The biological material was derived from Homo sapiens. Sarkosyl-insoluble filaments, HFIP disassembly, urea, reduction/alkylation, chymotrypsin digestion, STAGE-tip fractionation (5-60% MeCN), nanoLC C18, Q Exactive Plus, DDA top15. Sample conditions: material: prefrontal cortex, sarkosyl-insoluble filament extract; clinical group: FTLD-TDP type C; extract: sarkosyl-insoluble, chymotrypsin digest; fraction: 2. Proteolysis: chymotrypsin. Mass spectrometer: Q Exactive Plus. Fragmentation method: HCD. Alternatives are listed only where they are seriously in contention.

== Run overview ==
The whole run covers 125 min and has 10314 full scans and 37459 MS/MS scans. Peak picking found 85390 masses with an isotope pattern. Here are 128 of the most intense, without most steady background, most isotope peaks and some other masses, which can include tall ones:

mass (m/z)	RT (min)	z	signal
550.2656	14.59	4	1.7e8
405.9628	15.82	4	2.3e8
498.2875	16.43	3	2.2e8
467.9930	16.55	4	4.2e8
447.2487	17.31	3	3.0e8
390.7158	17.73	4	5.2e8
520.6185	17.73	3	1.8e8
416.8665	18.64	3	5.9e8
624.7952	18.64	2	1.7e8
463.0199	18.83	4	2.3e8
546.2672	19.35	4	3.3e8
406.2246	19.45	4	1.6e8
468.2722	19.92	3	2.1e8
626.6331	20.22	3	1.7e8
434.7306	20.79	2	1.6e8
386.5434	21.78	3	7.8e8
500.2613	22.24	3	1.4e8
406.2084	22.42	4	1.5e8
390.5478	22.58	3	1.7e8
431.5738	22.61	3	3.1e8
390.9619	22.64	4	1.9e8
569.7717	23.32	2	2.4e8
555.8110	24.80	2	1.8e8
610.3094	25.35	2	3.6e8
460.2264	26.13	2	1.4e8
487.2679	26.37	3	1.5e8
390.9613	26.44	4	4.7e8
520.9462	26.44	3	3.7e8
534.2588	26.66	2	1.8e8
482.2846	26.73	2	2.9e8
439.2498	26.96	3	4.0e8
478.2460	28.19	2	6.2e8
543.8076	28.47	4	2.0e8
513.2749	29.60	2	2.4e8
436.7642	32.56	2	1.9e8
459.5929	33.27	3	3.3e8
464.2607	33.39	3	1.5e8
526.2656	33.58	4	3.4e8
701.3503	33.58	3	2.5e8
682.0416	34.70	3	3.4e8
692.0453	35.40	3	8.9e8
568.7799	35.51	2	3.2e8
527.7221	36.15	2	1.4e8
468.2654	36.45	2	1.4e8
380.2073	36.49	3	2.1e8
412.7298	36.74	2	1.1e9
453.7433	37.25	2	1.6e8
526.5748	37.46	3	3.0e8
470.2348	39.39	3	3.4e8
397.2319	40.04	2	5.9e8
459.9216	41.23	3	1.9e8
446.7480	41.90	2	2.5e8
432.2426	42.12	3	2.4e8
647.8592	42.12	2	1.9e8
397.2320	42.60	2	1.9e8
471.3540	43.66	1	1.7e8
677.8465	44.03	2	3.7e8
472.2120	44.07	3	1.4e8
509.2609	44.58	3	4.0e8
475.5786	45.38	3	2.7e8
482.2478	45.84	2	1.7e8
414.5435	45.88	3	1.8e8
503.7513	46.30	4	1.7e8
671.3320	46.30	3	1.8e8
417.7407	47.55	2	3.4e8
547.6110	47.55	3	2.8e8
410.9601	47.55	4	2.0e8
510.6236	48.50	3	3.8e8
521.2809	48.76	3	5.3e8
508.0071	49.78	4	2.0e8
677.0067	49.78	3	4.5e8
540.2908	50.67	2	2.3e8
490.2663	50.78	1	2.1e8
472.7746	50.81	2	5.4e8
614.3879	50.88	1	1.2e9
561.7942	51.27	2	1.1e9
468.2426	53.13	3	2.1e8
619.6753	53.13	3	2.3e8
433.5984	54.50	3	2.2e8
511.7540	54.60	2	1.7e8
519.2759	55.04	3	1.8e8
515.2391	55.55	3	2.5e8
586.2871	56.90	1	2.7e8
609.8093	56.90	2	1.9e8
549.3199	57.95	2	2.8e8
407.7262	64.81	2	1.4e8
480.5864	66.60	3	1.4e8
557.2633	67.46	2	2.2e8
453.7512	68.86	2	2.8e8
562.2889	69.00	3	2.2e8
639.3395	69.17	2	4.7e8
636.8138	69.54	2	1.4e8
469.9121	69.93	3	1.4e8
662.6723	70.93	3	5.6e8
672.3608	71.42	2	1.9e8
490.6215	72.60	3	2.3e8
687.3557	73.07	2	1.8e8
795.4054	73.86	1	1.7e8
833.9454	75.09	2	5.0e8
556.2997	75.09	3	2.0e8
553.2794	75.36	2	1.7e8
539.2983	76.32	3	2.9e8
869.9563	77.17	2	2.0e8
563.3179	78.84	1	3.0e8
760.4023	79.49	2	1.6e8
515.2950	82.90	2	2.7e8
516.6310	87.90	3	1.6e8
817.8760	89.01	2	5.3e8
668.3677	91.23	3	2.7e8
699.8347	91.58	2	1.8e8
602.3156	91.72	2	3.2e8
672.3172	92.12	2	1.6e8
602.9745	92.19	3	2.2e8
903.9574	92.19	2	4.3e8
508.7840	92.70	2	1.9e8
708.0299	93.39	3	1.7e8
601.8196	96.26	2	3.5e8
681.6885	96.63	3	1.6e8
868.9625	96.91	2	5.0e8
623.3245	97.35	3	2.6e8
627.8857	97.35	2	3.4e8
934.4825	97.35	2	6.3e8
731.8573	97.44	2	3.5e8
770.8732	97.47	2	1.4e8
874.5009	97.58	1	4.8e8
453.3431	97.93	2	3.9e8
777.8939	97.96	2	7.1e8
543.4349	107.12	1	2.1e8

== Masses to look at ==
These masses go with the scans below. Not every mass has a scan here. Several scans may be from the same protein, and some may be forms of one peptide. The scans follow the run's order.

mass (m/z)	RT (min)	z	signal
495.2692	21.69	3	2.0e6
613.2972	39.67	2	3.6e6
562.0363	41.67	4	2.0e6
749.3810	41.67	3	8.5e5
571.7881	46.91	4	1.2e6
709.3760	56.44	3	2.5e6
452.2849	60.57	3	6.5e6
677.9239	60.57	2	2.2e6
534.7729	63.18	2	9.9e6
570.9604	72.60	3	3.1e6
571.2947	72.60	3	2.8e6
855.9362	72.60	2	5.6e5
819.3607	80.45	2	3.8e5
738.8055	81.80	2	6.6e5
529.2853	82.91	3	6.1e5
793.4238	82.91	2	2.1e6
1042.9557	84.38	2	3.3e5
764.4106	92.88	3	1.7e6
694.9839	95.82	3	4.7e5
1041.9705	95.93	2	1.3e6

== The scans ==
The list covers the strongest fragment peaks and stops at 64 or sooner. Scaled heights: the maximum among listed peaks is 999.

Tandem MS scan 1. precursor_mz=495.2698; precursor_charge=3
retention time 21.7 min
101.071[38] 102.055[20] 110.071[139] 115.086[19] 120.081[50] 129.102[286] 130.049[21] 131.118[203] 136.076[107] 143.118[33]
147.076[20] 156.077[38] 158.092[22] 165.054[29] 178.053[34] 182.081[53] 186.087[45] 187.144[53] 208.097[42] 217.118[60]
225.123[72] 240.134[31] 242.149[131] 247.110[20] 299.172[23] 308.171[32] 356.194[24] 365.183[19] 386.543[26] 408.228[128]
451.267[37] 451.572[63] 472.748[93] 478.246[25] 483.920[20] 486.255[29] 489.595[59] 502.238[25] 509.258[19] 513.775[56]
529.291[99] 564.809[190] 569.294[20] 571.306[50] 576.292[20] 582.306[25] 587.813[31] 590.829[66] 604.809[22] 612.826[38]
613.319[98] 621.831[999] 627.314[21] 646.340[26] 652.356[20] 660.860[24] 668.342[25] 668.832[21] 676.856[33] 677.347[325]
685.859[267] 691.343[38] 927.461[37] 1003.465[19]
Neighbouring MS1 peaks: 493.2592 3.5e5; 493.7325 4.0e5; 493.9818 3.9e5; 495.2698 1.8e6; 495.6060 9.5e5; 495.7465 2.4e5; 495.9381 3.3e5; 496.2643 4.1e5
Fragment annotation: 101.071 (immonium Q), 102.055 (y1-H2O), 158.092 (internal NA-CO), 186.087 (internal NA), 217.118 (y2), 225.123 (b2-NH3), 242.149 (b2), 299.172 (internal NAI), 356.194 (b3), 408.228 (y7++), 472.748 (y8++), 489.595 (parent-NH3+++), 529.291 (y9++), 564.809 (y10++), 612.826 (y11-H2O++), 613.319 (y11-NH3++), 621.831 (y11++), 676.856 (y12-H2O++), 677.347 (y12-NH3++), 685.859 (y12++), 927.461 (y8-NH3)
Hits: {"LQNAIESRQARPT": "99%"}

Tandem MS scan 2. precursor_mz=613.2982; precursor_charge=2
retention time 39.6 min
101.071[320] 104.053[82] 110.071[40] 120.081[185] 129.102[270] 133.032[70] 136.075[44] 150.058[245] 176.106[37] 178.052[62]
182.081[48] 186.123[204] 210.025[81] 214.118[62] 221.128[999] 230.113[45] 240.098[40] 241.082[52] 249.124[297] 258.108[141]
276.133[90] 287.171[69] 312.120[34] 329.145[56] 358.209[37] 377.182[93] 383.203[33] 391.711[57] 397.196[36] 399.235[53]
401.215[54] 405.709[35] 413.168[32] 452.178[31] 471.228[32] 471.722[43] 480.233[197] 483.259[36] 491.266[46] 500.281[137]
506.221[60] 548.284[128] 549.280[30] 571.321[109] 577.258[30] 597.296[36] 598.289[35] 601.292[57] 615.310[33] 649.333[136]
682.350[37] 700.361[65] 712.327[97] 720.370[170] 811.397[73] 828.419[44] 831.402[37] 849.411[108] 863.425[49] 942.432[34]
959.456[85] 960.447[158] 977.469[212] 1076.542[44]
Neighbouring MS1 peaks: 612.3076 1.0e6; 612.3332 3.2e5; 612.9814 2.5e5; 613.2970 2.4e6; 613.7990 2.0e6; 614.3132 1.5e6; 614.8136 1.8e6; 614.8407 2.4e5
Fragment annotation: 101.071 (immonium Q), 104.053 (immonium M), 120.081 (immonium F), 150.058 (y1), 186.123 (internal GK), 214.118 (internal NV), 221.128 (a2), 230.113 (internal ATG), 240.098 (internal QE-H2O), 249.124 (b2), 258.108 (internal QE), 276.133 (internal FQ), 287.171 (internal TGK), 329.145 (internal QEA), 358.209 (internal ATGK), 377.182 (b3), 399.235 (internal GKNV), 401.215 (internal TGKN), 480.233 (b9-H2O++), 491.266 (y4), 506.221 (b4), 548.284 (y5), 577.258 (b5), 649.333 (y6), 720.370 (y7), 831.402 (y8-H2O), 849.411 (y8), 863.425 (b8), 959.456 (b9-H2O), 960.447 (b9-NH3), 977.469 (b9), 1076.542 (b10)
Hits: {"TFQEATGKNVM": "99%"}

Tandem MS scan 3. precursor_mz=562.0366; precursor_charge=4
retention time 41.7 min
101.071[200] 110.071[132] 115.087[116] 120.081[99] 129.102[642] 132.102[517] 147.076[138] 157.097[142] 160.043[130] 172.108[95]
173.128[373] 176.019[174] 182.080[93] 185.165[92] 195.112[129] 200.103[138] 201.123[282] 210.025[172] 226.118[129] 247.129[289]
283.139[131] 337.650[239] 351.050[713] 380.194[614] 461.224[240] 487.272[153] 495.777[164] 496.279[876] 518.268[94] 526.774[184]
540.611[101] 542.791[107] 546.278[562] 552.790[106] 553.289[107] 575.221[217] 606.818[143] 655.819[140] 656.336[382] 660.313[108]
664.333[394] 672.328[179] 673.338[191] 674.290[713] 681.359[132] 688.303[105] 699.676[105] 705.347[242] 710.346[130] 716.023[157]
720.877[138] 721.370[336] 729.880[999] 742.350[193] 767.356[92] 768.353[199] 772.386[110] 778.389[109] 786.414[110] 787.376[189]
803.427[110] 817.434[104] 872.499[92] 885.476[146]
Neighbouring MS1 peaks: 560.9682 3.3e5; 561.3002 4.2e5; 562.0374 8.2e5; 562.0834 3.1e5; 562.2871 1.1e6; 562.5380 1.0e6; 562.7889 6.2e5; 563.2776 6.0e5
Fragment annotation: 101.071 (immonium Q), 129.102 (a2), 132.102 (y1), 157.097 (b2), 247.129 (y2), 337.650 (b6++), 656.336 (internal PSRTVD), 674.290 (b6), 681.359 (y12++), 705.347 (b19+++), 716.023 (y19+++), 720.877 (y13-H2O++), 721.370 (y13-NH3++), 729.880 (y13++), 772.386 (b14++), 787.376 (b7), 803.427 (y7)
Hits: {"VGNKC[+57.0215]DLPSRTVDTKQAQDL": "99%"}

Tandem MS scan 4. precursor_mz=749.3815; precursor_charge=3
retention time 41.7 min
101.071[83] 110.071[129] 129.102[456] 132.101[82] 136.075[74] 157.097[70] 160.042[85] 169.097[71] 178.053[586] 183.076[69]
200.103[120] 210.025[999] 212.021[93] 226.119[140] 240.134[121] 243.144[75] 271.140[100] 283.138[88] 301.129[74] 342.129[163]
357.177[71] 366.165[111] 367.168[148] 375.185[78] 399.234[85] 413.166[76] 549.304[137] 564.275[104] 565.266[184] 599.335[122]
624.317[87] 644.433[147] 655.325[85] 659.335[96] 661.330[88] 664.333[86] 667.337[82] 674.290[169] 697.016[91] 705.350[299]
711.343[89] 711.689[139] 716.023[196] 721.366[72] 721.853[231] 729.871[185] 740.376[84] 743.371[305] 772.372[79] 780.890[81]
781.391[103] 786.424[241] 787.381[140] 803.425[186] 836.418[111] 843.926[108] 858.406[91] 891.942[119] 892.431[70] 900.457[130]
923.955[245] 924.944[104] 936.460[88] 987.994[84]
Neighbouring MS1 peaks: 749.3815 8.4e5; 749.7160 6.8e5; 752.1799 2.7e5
Fragment annotation: 101.071 (immonium Q), 129.102 (a2), 132.101 (y1), 157.097 (b2), 243.144 (a3), 271.140 (b3), 357.177 (y3-H2O), 375.185 (y3), 399.234 (b4), 564.275 (b10++), 655.325 (b12-H2O++), 664.333 (b12++), 674.290 (b6), 697.016 (y18+++), 716.023 (y19+++), 721.366 (y13-NH3++), 721.853 (b13++), 729.871 (y13++), 743.371 (parent-NH3+++), 772.372 (b14++), 786.424 (y14++), 787.381 (b7), 803.425 (y7), 836.418 (b15++), 843.926 (y15++), 891.942 (b16-NH3++), 900.457 (b16++), 923.955 (y16++), 987.994 (y17++)
Hits: {"VGNKC[+57.0215]DLPSRTVDTKQAQDL with an M+1 precursor": "99%"}

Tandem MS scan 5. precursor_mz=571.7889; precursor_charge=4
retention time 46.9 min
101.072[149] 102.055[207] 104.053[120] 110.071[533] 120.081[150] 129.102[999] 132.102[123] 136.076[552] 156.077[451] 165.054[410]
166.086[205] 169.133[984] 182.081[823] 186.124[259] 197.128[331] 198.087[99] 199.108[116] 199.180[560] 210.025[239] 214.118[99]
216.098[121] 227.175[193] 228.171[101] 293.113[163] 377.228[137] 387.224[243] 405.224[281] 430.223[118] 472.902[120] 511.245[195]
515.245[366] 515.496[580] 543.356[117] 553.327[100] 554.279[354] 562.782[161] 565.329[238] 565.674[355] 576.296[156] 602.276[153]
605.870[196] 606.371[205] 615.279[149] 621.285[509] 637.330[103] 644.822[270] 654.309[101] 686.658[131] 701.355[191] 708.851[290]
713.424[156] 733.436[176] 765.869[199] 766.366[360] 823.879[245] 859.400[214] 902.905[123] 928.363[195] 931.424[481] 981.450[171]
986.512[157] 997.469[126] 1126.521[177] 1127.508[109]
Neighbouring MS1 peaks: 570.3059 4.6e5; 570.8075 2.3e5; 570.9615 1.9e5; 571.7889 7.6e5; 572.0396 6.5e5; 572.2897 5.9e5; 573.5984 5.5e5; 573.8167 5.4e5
Fragment annotation: 101.072 (immonium Q), 102.055 (immonium E), 110.071 (immonium H), 136.076 (immonium Y), 182.081 (y1), 198.087 (internal GSA-H2O), 199.180 (a2), 216.098 (internal GSA), 227.175 (b2), 430.223 (y10+++), 472.902 (y12+++), 511.245 (y13+++), 515.245 (y19++++), 515.496 (y19++++ isotope), 576.296 (y9++), 602.276 (y16+++), 621.285 (y17+++), 644.822 (y10++), 654.309 (y18+++), 686.658 (y19+++), 708.851 (y12++), 766.366 (y13++), 823.879 (y14++), 859.400 (y15++), 902.905 (y16++), 931.424 (y17++)
Hits: {"LLPVGSADDGAHSQNEKLNRY": "99%"}

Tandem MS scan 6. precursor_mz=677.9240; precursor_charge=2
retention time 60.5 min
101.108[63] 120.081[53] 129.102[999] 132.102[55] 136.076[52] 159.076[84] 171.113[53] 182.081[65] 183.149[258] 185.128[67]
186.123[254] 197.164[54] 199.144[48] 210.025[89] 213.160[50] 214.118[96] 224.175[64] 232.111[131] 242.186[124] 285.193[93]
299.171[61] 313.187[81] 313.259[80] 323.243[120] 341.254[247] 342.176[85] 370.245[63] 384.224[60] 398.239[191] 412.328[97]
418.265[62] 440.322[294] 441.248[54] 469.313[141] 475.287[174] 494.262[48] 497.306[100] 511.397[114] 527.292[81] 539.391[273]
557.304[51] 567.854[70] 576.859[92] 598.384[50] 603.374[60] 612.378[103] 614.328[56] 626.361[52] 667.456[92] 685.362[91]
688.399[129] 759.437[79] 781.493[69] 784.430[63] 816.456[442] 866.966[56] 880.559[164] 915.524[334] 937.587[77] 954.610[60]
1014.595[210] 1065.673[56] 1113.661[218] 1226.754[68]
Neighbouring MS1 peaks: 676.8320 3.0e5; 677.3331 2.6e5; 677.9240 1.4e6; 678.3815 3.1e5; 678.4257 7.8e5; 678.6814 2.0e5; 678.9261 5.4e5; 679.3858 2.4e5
Fragment annotation: 101.108 (a1), 132.102 (y1), 159.076 (internal SA), 185.128 (y2-H2O), 186.123 (internal GK), 199.144 (internal VV), 213.160 (internal LV), 214.118 (internal GGV), 224.175 (b2-H2O), 242.186 (b2), 285.193 (internal VGK), 313.259 (a3), 323.243 (b3-H2O), 341.254 (b3), 412.328 (a4), 418.265 (y4), 440.322 (b4), 475.287 (y5), 511.397 (a5), 539.391 (b5), 567.854 (b13-H2O++), 576.859 (b13++), 603.374 (b14-H2O++), 612.378 (b14++), 667.456 (b7), 688.399 (y8), 759.437 (y9), 781.493 (b9), 816.456 (y10), 880.559 (b10), 915.524 (y11), 937.587 (b11), 1014.595 (y12), 1065.673 (b12), 1113.661 (y13), 1226.754 (y14)
Hits: {"KLVVVGAGGVGKSAL": "99%"}

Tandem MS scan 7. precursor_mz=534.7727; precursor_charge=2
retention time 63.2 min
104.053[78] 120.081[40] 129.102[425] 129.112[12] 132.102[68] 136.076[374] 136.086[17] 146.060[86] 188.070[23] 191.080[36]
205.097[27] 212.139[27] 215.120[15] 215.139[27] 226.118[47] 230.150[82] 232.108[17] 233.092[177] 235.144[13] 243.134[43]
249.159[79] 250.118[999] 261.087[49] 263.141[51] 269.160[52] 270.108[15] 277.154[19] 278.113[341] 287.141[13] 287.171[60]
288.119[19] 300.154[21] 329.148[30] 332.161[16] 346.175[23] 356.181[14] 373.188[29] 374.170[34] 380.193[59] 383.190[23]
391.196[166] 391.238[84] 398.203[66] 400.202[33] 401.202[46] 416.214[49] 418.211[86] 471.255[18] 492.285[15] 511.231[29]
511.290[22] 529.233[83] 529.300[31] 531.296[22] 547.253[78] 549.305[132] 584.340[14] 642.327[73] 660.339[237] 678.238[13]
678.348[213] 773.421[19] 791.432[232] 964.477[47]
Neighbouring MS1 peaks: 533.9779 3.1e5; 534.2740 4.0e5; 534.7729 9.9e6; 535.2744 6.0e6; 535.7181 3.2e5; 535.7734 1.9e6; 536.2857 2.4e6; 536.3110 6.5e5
Fragment annotation: 104.053 (immonium M), 132.102 (y1), 136.076 (immonium Y), 212.139 (internal TK-H2O), 215.139 (internal IE-CO), 230.150 (internal TK), 243.134 (internal IE), 249.159 (internal YI-CO), 250.118 (a2), 261.087 (b2-NH3), 263.141 (y2), 269.160 (internal GTK-H2O), 270.108 (internal EGT-H2O), 277.154 (internal YI), 278.113 (b2), 287.171 (internal GTK), 288.119 (internal EGT), 300.154 (internal IEG), 373.188 (b3-H2O), 374.170 (b3-NH3), 391.196 (b3), 391.238 (y3), 401.202 (internal IEGT), 416.214 (internal EGTK), 418.211 (internal GTKM), 492.285 (y4), 531.296 (y5-H2O), 549.305 (y5), 660.339 (y6-H2O), 678.348 (y6), 773.421 (y7-H2O), 791.432 (y7)
Hits: {"NYIEGTKML": "99%"}

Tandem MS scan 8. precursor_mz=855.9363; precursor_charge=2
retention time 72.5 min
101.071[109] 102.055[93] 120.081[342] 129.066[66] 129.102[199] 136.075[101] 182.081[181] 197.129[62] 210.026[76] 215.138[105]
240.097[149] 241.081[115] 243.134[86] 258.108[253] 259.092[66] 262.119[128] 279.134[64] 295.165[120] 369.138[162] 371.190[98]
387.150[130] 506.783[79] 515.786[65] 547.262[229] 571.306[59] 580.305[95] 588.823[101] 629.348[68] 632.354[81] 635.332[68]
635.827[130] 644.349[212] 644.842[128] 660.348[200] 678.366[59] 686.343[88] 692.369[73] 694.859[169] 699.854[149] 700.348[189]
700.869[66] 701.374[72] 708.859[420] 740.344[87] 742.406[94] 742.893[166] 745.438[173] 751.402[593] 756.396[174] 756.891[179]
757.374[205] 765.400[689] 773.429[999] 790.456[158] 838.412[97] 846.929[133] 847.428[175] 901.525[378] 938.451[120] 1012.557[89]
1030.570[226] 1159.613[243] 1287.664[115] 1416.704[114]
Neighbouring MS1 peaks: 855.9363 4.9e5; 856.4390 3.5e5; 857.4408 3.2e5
Fragment annotation: 101.071 (immonium Q), 102.055 (immonium E), 120.081 (immonium F), 136.075 (immonium Y), 182.081 (y1), 215.138 (internal EL-CO), 240.097 (internal EQ-H2O), 241.081 (internal EE-H2O), 243.134 (internal EL), 258.108 (internal EQ), 259.092 (internal EE), 262.119 (b2), 295.165 (y2), 369.138 (internal EEQ-H2O), 371.190 (internal QEL), 387.150 (internal EEQ), 506.783 (b8-H2O++), 515.786 (b8++), 547.262 (b4), 571.306 (b9-H2O++), 580.305 (b9++), 632.354 (a5), 635.332 (b10-H2O++), 635.827 (b10-NH3++), 660.348 (b5), 699.854 (b11-H2O++), 700.348 (b11-NH3++), 708.859 (b11++), 745.438 (a6), 756.396 (b6-NH3), 756.891 (b12-NH3++), 765.400 (b12++), 773.429 (b6), 846.929 (parent-H2O++), 847.428 (parent-NH3++), 901.525 (b7), 938.451 (y7), 1012.557 (b8-H2O), 1030.570 (b8), 1159.613 (b9), 1287.664 (b10), 1416.704 (b11)
Hits: {"FNERILKEEQELY": "99%"}

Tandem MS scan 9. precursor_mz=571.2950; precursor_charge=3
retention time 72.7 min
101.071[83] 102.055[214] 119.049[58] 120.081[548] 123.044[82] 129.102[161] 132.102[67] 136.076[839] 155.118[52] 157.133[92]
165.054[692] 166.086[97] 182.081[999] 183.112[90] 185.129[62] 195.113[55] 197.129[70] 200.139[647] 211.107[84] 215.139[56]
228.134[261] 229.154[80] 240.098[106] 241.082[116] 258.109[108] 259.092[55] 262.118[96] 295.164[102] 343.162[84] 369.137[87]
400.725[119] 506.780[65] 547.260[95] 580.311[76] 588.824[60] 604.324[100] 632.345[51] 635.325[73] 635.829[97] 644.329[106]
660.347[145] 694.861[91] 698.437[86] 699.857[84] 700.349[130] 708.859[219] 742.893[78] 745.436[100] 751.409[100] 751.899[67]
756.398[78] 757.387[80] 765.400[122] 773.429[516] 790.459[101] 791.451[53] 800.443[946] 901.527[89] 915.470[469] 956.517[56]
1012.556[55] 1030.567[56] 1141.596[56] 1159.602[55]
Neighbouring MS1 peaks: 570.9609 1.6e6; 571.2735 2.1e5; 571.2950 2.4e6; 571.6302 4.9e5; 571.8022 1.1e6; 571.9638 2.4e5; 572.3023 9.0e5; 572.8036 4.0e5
Fragment annotation: 101.071 (immonium Q), 102.055 (immonium E), 120.081 (immonium F), 136.076 (immonium Y), 182.081 (y1), 240.098 (internal EQ-H2O), 241.082 (internal EE-H2O), 258.109 (internal EQ), 259.092 (internal EE), 262.118 (b2), 295.164 (y2), 506.780 (b8-H2O++), 547.260 (b4), 580.311 (b9++), 635.325 (b10-H2O++), 635.829 (b10-NH3++), 644.329 (b10++), 660.347 (b5), 699.857 (b11-H2O++), 700.349 (b11-NH3++), 708.859 (b11++), 745.436 (a6), 756.398 (b6-NH3), 765.400 (b12++), 773.429 (b6), 901.527 (b7), 1012.556 (b8-H2O), 1030.567 (b8), 1141.596 (b9-H2O), 1159.602 (b9)
Hits: {"FNERILKEEQELY with an M+1 precursor": "99%"}

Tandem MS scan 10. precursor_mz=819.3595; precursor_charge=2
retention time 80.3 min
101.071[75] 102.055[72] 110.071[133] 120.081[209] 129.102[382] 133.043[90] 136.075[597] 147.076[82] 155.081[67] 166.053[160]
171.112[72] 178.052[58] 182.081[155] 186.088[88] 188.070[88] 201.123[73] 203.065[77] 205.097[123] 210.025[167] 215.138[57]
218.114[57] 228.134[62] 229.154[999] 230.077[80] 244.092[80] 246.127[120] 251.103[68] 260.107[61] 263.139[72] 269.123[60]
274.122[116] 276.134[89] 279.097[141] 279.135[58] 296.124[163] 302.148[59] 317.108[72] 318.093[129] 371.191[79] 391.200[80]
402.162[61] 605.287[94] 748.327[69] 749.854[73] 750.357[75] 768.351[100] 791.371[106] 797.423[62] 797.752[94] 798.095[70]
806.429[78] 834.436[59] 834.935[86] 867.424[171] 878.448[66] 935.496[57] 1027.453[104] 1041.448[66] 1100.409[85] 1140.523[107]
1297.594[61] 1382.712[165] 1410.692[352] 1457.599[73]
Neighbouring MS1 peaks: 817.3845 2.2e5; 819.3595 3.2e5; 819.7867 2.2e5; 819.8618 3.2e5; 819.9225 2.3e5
Fragment annotation: 120.081 (immonium F), 133.043 (immonium C(cam)), 136.075 (immonium Y), 182.081 (y1), 279.097 (y2-NH3), 296.124 (y2), 317.108 (internal SDN), 391.200 (b3), 605.287 (b5), 750.357 (b6-H2O), 768.351 (b6), 867.424 (b7), 1027.453 (b8), 1140.523 (b9)
Hits: {"FKDVDYVC[+57.0215]ISDNY": "99%"}

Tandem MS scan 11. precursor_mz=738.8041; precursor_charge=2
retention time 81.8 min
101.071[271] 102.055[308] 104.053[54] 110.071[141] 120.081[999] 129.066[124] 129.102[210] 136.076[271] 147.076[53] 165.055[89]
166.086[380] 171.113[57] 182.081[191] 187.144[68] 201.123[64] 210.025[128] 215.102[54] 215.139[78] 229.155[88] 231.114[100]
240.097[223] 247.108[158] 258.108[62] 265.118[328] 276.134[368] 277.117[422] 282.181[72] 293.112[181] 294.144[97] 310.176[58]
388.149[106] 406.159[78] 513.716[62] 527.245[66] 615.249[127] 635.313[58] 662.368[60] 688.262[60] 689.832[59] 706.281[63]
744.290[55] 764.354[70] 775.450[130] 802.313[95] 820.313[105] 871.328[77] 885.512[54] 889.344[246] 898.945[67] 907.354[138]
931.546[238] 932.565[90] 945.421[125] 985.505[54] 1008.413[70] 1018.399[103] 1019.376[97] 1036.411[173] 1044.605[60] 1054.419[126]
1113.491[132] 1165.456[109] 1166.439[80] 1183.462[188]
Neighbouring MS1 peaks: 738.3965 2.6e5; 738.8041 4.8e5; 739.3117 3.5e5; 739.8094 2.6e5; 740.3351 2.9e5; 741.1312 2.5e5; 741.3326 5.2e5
Fragment annotation: 101.071 (immonium Q), 102.055 (a1), 110.071 (immonium H), 120.081 (immonium F), 136.076 (immonium Y), 166.086 (y1), 240.097 (internal EQ-H2O), 258.108 (internal EQ), 265.118 (a2), 276.134 (y2-H2O), 277.117 (y2-NH3), 293.112 (b2), 294.144 (y2), 406.159 (y3-NH3), 688.262 (b5-H2O), 706.281 (b5), 802.313 (b6-H2O), 820.313 (b6), 889.344 (b7-H2O), 907.354 (b7), 1036.411 (b8-H2O), 1054.419 (b8), 1165.456 (b9-H2O), 1166.439 (b9-NH3), 1183.462 (b9)
Hits: {"EYFEHNSFEQF": "99%"}

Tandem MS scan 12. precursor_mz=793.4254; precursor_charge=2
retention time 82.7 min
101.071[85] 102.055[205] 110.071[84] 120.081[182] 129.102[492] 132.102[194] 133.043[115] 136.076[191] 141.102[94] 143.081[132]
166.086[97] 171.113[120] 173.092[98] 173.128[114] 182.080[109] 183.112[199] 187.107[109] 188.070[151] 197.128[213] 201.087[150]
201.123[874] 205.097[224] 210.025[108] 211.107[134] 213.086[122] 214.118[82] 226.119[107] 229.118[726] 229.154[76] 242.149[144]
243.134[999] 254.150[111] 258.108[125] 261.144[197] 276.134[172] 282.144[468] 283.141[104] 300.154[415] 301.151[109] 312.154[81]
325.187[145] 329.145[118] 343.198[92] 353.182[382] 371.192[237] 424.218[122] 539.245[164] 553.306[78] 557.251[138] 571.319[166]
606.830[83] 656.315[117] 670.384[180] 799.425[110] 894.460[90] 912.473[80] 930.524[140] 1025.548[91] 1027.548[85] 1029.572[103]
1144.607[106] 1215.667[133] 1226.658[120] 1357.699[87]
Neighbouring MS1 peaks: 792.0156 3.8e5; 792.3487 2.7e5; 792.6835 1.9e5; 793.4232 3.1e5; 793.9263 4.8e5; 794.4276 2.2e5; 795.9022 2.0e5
Fragment annotation: 101.071 (immonium Q), 102.055 (a1), 132.102 (y1), 143.081 (internal AA), 171.113 (internal VA), 187.107 (internal SV), 201.123 (a2), 211.107 (b2-H2O), 214.118 (internal AAA), 229.118 (b2), 242.149 (internal QL), 243.134 (y2-H2O), 258.108 (internal AAD), 261.144 (y2), 282.144 (b3-H2O), 300.154 (b3), 301.151 (internal GGSV), 329.145 (internal AAAD), 343.198 (a4), 353.182 (b4-H2O), 371.192 (b4), 424.218 (b5-H2O), 539.245 (b6-H2O), 557.251 (b6), 656.315 (b7), 894.460 (b9-H2O), 912.473 (b9), 930.524 (y9), 1025.548 (b10), 1144.607 (y11), 1215.667 (y12), 1226.658 (b13)
Hits: {"EVAAADVKQLGGSVEL": "99%"}

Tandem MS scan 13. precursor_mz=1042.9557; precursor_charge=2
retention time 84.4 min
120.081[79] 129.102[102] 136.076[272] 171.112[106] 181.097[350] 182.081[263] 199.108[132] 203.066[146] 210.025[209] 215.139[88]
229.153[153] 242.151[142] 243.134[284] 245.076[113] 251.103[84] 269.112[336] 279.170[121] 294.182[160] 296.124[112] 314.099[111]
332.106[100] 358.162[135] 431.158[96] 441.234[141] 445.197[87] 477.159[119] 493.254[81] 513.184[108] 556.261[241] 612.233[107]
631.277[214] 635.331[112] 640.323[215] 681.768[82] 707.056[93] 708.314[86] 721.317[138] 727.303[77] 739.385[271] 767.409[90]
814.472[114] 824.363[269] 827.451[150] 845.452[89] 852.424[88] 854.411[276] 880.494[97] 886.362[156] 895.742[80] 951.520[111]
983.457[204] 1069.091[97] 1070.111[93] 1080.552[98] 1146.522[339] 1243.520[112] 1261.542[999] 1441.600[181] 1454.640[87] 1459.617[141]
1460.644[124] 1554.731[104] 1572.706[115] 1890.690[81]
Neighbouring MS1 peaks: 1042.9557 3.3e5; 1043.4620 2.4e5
Fragment annotation: 120.081 (immonium F), 136.076 (immonium Y), 171.112 (internal PT-CO), 181.097 (internal PT-H2O), 182.081 (y1), 199.108 (internal PT), 203.066 (internal DS), 215.139 (internal TI), 242.151 (b2), 243.134 (internal IE), 245.076 (internal DE), 251.103 (y2-H2O), 269.112 (y2), 314.099 (internal EDS-H2O), 332.106 (internal EDS), 358.162 (internal IED), 441.234 (internal PTIE), 493.254 (b4), 513.184 (y4), 556.261 (internal PTIED), 631.277 (b10++), 640.323 (b5), 721.317 (b12-H2O++), 727.303 (y6), 739.385 (b6), 824.363 (y7), 854.411 (b7), 983.457 (b8), 1146.522 (b9), 1243.520 (b10-H2O), 1261.542 (b10), 1554.731 (b13-H2O), 1572.706 (b13)
Hits: {"IQNHFVDEYDPTIEDSY": "99%"}

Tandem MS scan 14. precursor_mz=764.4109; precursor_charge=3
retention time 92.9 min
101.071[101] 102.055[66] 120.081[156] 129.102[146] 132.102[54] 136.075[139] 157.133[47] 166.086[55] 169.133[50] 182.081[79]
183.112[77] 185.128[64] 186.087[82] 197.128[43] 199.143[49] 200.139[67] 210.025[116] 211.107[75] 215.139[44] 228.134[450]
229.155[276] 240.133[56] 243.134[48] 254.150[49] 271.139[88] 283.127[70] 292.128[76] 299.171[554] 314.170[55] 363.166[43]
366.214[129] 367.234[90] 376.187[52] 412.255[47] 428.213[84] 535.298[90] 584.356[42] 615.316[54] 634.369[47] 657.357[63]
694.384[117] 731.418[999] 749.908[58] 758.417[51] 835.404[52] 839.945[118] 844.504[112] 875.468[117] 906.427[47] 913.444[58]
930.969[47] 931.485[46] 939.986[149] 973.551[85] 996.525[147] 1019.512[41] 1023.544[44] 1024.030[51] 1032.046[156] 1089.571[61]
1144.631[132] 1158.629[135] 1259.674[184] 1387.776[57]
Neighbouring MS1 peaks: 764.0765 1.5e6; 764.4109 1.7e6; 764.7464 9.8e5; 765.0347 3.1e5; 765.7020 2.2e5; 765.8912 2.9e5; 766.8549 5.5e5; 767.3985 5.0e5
Fragment annotation: 101.071 (immonium Q), 102.055 (immonium E), 120.081 (immonium F), 136.075 (immonium Y), 157.133 (internal AL-CO), 166.086 (y1), 169.133 (internal PV-CO), 185.128 (internal AL), 186.087 (internal NA), 197.128 (internal PV), 200.139 (a2), 211.107 (b2-NH3), 215.139 (internal LE-CO), 228.134 (b2), 243.134 (internal LE), 292.128 (internal YQ), 299.171 (b3), 314.170 (internal ALE), 363.166 (internal AYQ), 366.214 (y6++), 412.255 (b4), 428.213 (internal NALE), 535.298 (y4), 634.369 (y5), 694.384 (y12++), 731.418 (y6), 749.908 (y13-NH3++), 758.417 (y13++), 839.945 (y14++), 844.504 (y7), 875.468 (y15++), 931.485 (y16-NH3++), 939.986 (y16++), 973.551 (y8), 996.525 (y17++), 1023.544 (y18-NH3++), 1032.046 (y18++), 1158.629 (y10), 1259.674 (y11), 1387.776 (y12)
Hits: {"INALEAYQKTGQEIPVNVRF with an M+1 precursor": "99%"}

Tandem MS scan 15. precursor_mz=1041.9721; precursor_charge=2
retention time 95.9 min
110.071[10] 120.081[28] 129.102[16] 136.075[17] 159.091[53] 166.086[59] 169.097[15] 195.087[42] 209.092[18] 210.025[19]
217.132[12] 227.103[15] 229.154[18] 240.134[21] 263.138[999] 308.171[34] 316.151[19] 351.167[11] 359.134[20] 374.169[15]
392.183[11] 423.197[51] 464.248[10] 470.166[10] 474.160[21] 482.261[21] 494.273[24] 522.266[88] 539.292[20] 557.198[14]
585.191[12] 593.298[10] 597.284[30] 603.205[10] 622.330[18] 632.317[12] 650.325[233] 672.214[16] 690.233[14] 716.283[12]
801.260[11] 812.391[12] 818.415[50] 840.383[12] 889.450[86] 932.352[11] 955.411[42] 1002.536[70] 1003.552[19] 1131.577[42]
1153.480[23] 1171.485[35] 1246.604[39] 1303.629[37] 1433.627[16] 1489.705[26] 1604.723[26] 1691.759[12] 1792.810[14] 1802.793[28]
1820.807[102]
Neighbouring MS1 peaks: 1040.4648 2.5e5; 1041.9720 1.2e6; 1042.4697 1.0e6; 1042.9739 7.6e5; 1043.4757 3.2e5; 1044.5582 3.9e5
Fragment annotation: 110.071 (immonium H), 120.081 (immonium F), 159.091 (immonium W), 166.086 (y1), 169.097 (internal PA), 195.087 (b2), 209.092 (internal EP-H2O), 227.103 (internal EP), 240.134 (internal PAA), 263.138 (y2), 308.171 (b3), 359.134 (internal DGW), 374.169 (y3-H2O), 392.183 (y3), 423.197 (b4), 474.160 (internal DGWD), 482.261 (internal PAALE), 494.273 (a5), 522.266 (b5), 597.284 (internal PAALED), 622.330 (a6), 632.317 (b6-H2O), 650.325 (b6), 818.415 (b8), 889.450 (b9), 1002.536 (b10), 1131.577 (b11), 1246.604 (b12), 1303.629 (b13), 1433.627 (y13), 1489.705 (b14), 1604.723 (b15), 1691.759 (b16), 1792.810 (a17), 1802.793 (b17-H2O), 1820.807 (b17)
Hits: {"GHLDVQPAALEDGWDSEPF": "99%"}

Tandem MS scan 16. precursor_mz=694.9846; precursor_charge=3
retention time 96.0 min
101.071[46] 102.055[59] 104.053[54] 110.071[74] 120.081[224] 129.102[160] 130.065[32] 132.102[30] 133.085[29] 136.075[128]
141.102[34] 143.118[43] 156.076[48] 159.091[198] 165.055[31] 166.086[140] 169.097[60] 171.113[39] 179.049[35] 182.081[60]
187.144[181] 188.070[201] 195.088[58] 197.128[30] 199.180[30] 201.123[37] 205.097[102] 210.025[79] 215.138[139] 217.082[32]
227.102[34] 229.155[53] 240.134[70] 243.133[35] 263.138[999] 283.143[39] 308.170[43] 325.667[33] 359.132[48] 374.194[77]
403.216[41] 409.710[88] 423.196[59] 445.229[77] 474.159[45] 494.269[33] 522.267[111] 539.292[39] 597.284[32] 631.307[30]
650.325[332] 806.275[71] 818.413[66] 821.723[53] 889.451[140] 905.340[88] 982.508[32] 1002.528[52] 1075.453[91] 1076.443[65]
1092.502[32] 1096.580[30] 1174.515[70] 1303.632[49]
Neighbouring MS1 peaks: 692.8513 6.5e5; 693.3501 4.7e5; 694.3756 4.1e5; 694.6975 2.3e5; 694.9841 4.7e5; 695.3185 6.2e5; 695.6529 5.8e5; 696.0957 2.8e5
Same neutral mass as scan 15, in a different charge state and at about the same time. Shared peaks include that scan's b5, b6, b8, b9, b10, b13, y1 and y2.
Fragment annotation: 101.071 (immonium Q), 102.055 (immonium E), 110.071 (immonium H), 120.081 (immonium F), 141.102 (internal PA-CO), 159.091 (immonium W), 166.086 (y1), 169.097 (internal PA), 195.088 (b2), 215.138 (internal LE-CO), 217.082 (internal SE), 227.102 (internal EP), 240.134 (internal PAA), 243.133 (internal LE), 263.138 (y2), 308.170 (b3), 325.667 (b6++), 359.132 (internal DGW), 374.194 (b7++), 409.710 (b8++), 423.196 (b4), 445.229 (b9++), 474.159 (internal DGWD), 494.269 (a5), 522.267 (b5), 597.284 (internal PAALED), 650.325 (b6), 818.413 (b8), 889.451 (b9), 1002.528 (b10), 1303.632 (b13)
Hits: {"GHLDVQPAALEDGWDSEPF": "99%"}

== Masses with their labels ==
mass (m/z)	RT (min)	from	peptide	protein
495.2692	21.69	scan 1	LQNAIESRQARPT	MYO6
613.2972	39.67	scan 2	TFQEATGKNVM	CNDP2
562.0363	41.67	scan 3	VGNKC[+57.0215]DLPSRTVDTKQAQDL	KRAS
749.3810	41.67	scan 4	VGNKC[+57.0215]DLPSRTVDTKQAQDL with an M+1 precursor	KRAS
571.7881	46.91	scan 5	LLPVGSADDGAHSQNEKLNRY	CNDP2
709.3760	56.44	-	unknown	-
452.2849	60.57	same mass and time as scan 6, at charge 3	KLVVVGAGGVGKSAL	KRAS (or a close relative)
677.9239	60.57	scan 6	KLVVVGAGGVGKSAL	KRAS (or a close relative)
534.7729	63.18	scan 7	NYIEGTKML	CNDP2
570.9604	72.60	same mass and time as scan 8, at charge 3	FNERILKEEQELY	MYO6
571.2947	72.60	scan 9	FNERILKEEQELY with an M+1 precursor	MYO6
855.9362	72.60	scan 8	FNERILKEEQELY	MYO6
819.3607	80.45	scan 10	FKDVDYVC[+57.0215]ISDNY	CNDP2
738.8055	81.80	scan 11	EYFEHNSFEQF	MYO6
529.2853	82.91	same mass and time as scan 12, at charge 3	EVAAADVKQLGGSVEL	CNDP2
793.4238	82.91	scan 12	EVAAADVKQLGGSVEL	CNDP2
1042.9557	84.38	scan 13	IQNHFVDEYDPTIEDSY	KRAS (or a close relative)
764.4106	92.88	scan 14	INALEAYQKTGQEIPVNVRF with an M+1 precursor	CNDP2
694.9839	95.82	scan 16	GHLDVQPAALEDGWDSEPF	CNDP2
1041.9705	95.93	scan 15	GHLDVQPAALEDGWDSEPF	CNDP2

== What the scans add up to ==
- Scans 1, 8, 9 and 11: 3 peptides of Unconventional myosin-VI (MYO6, Q9UM54). These scans cover residues 461-471, 484-496 and 1271-1283 of its 1294 residues.
- Scans 2, 5, 7, 10, 12, 14, 15 and 16: 7 peptides of Cytosolic non-specific dipeptidase (CNDP2, Q96KP4). These scans cover residues 46-61, 98-116, 141-160, 185-197 and 423-463 of its 475 residues.
- Scans 3, 4, 6 and 13: 3 peptides of GTPase KRas (KRAS, P01116). These scans cover residues 5-19, 24-40 and 114-133 of its 189 residues. 2 of the peptides could also come from a close relative.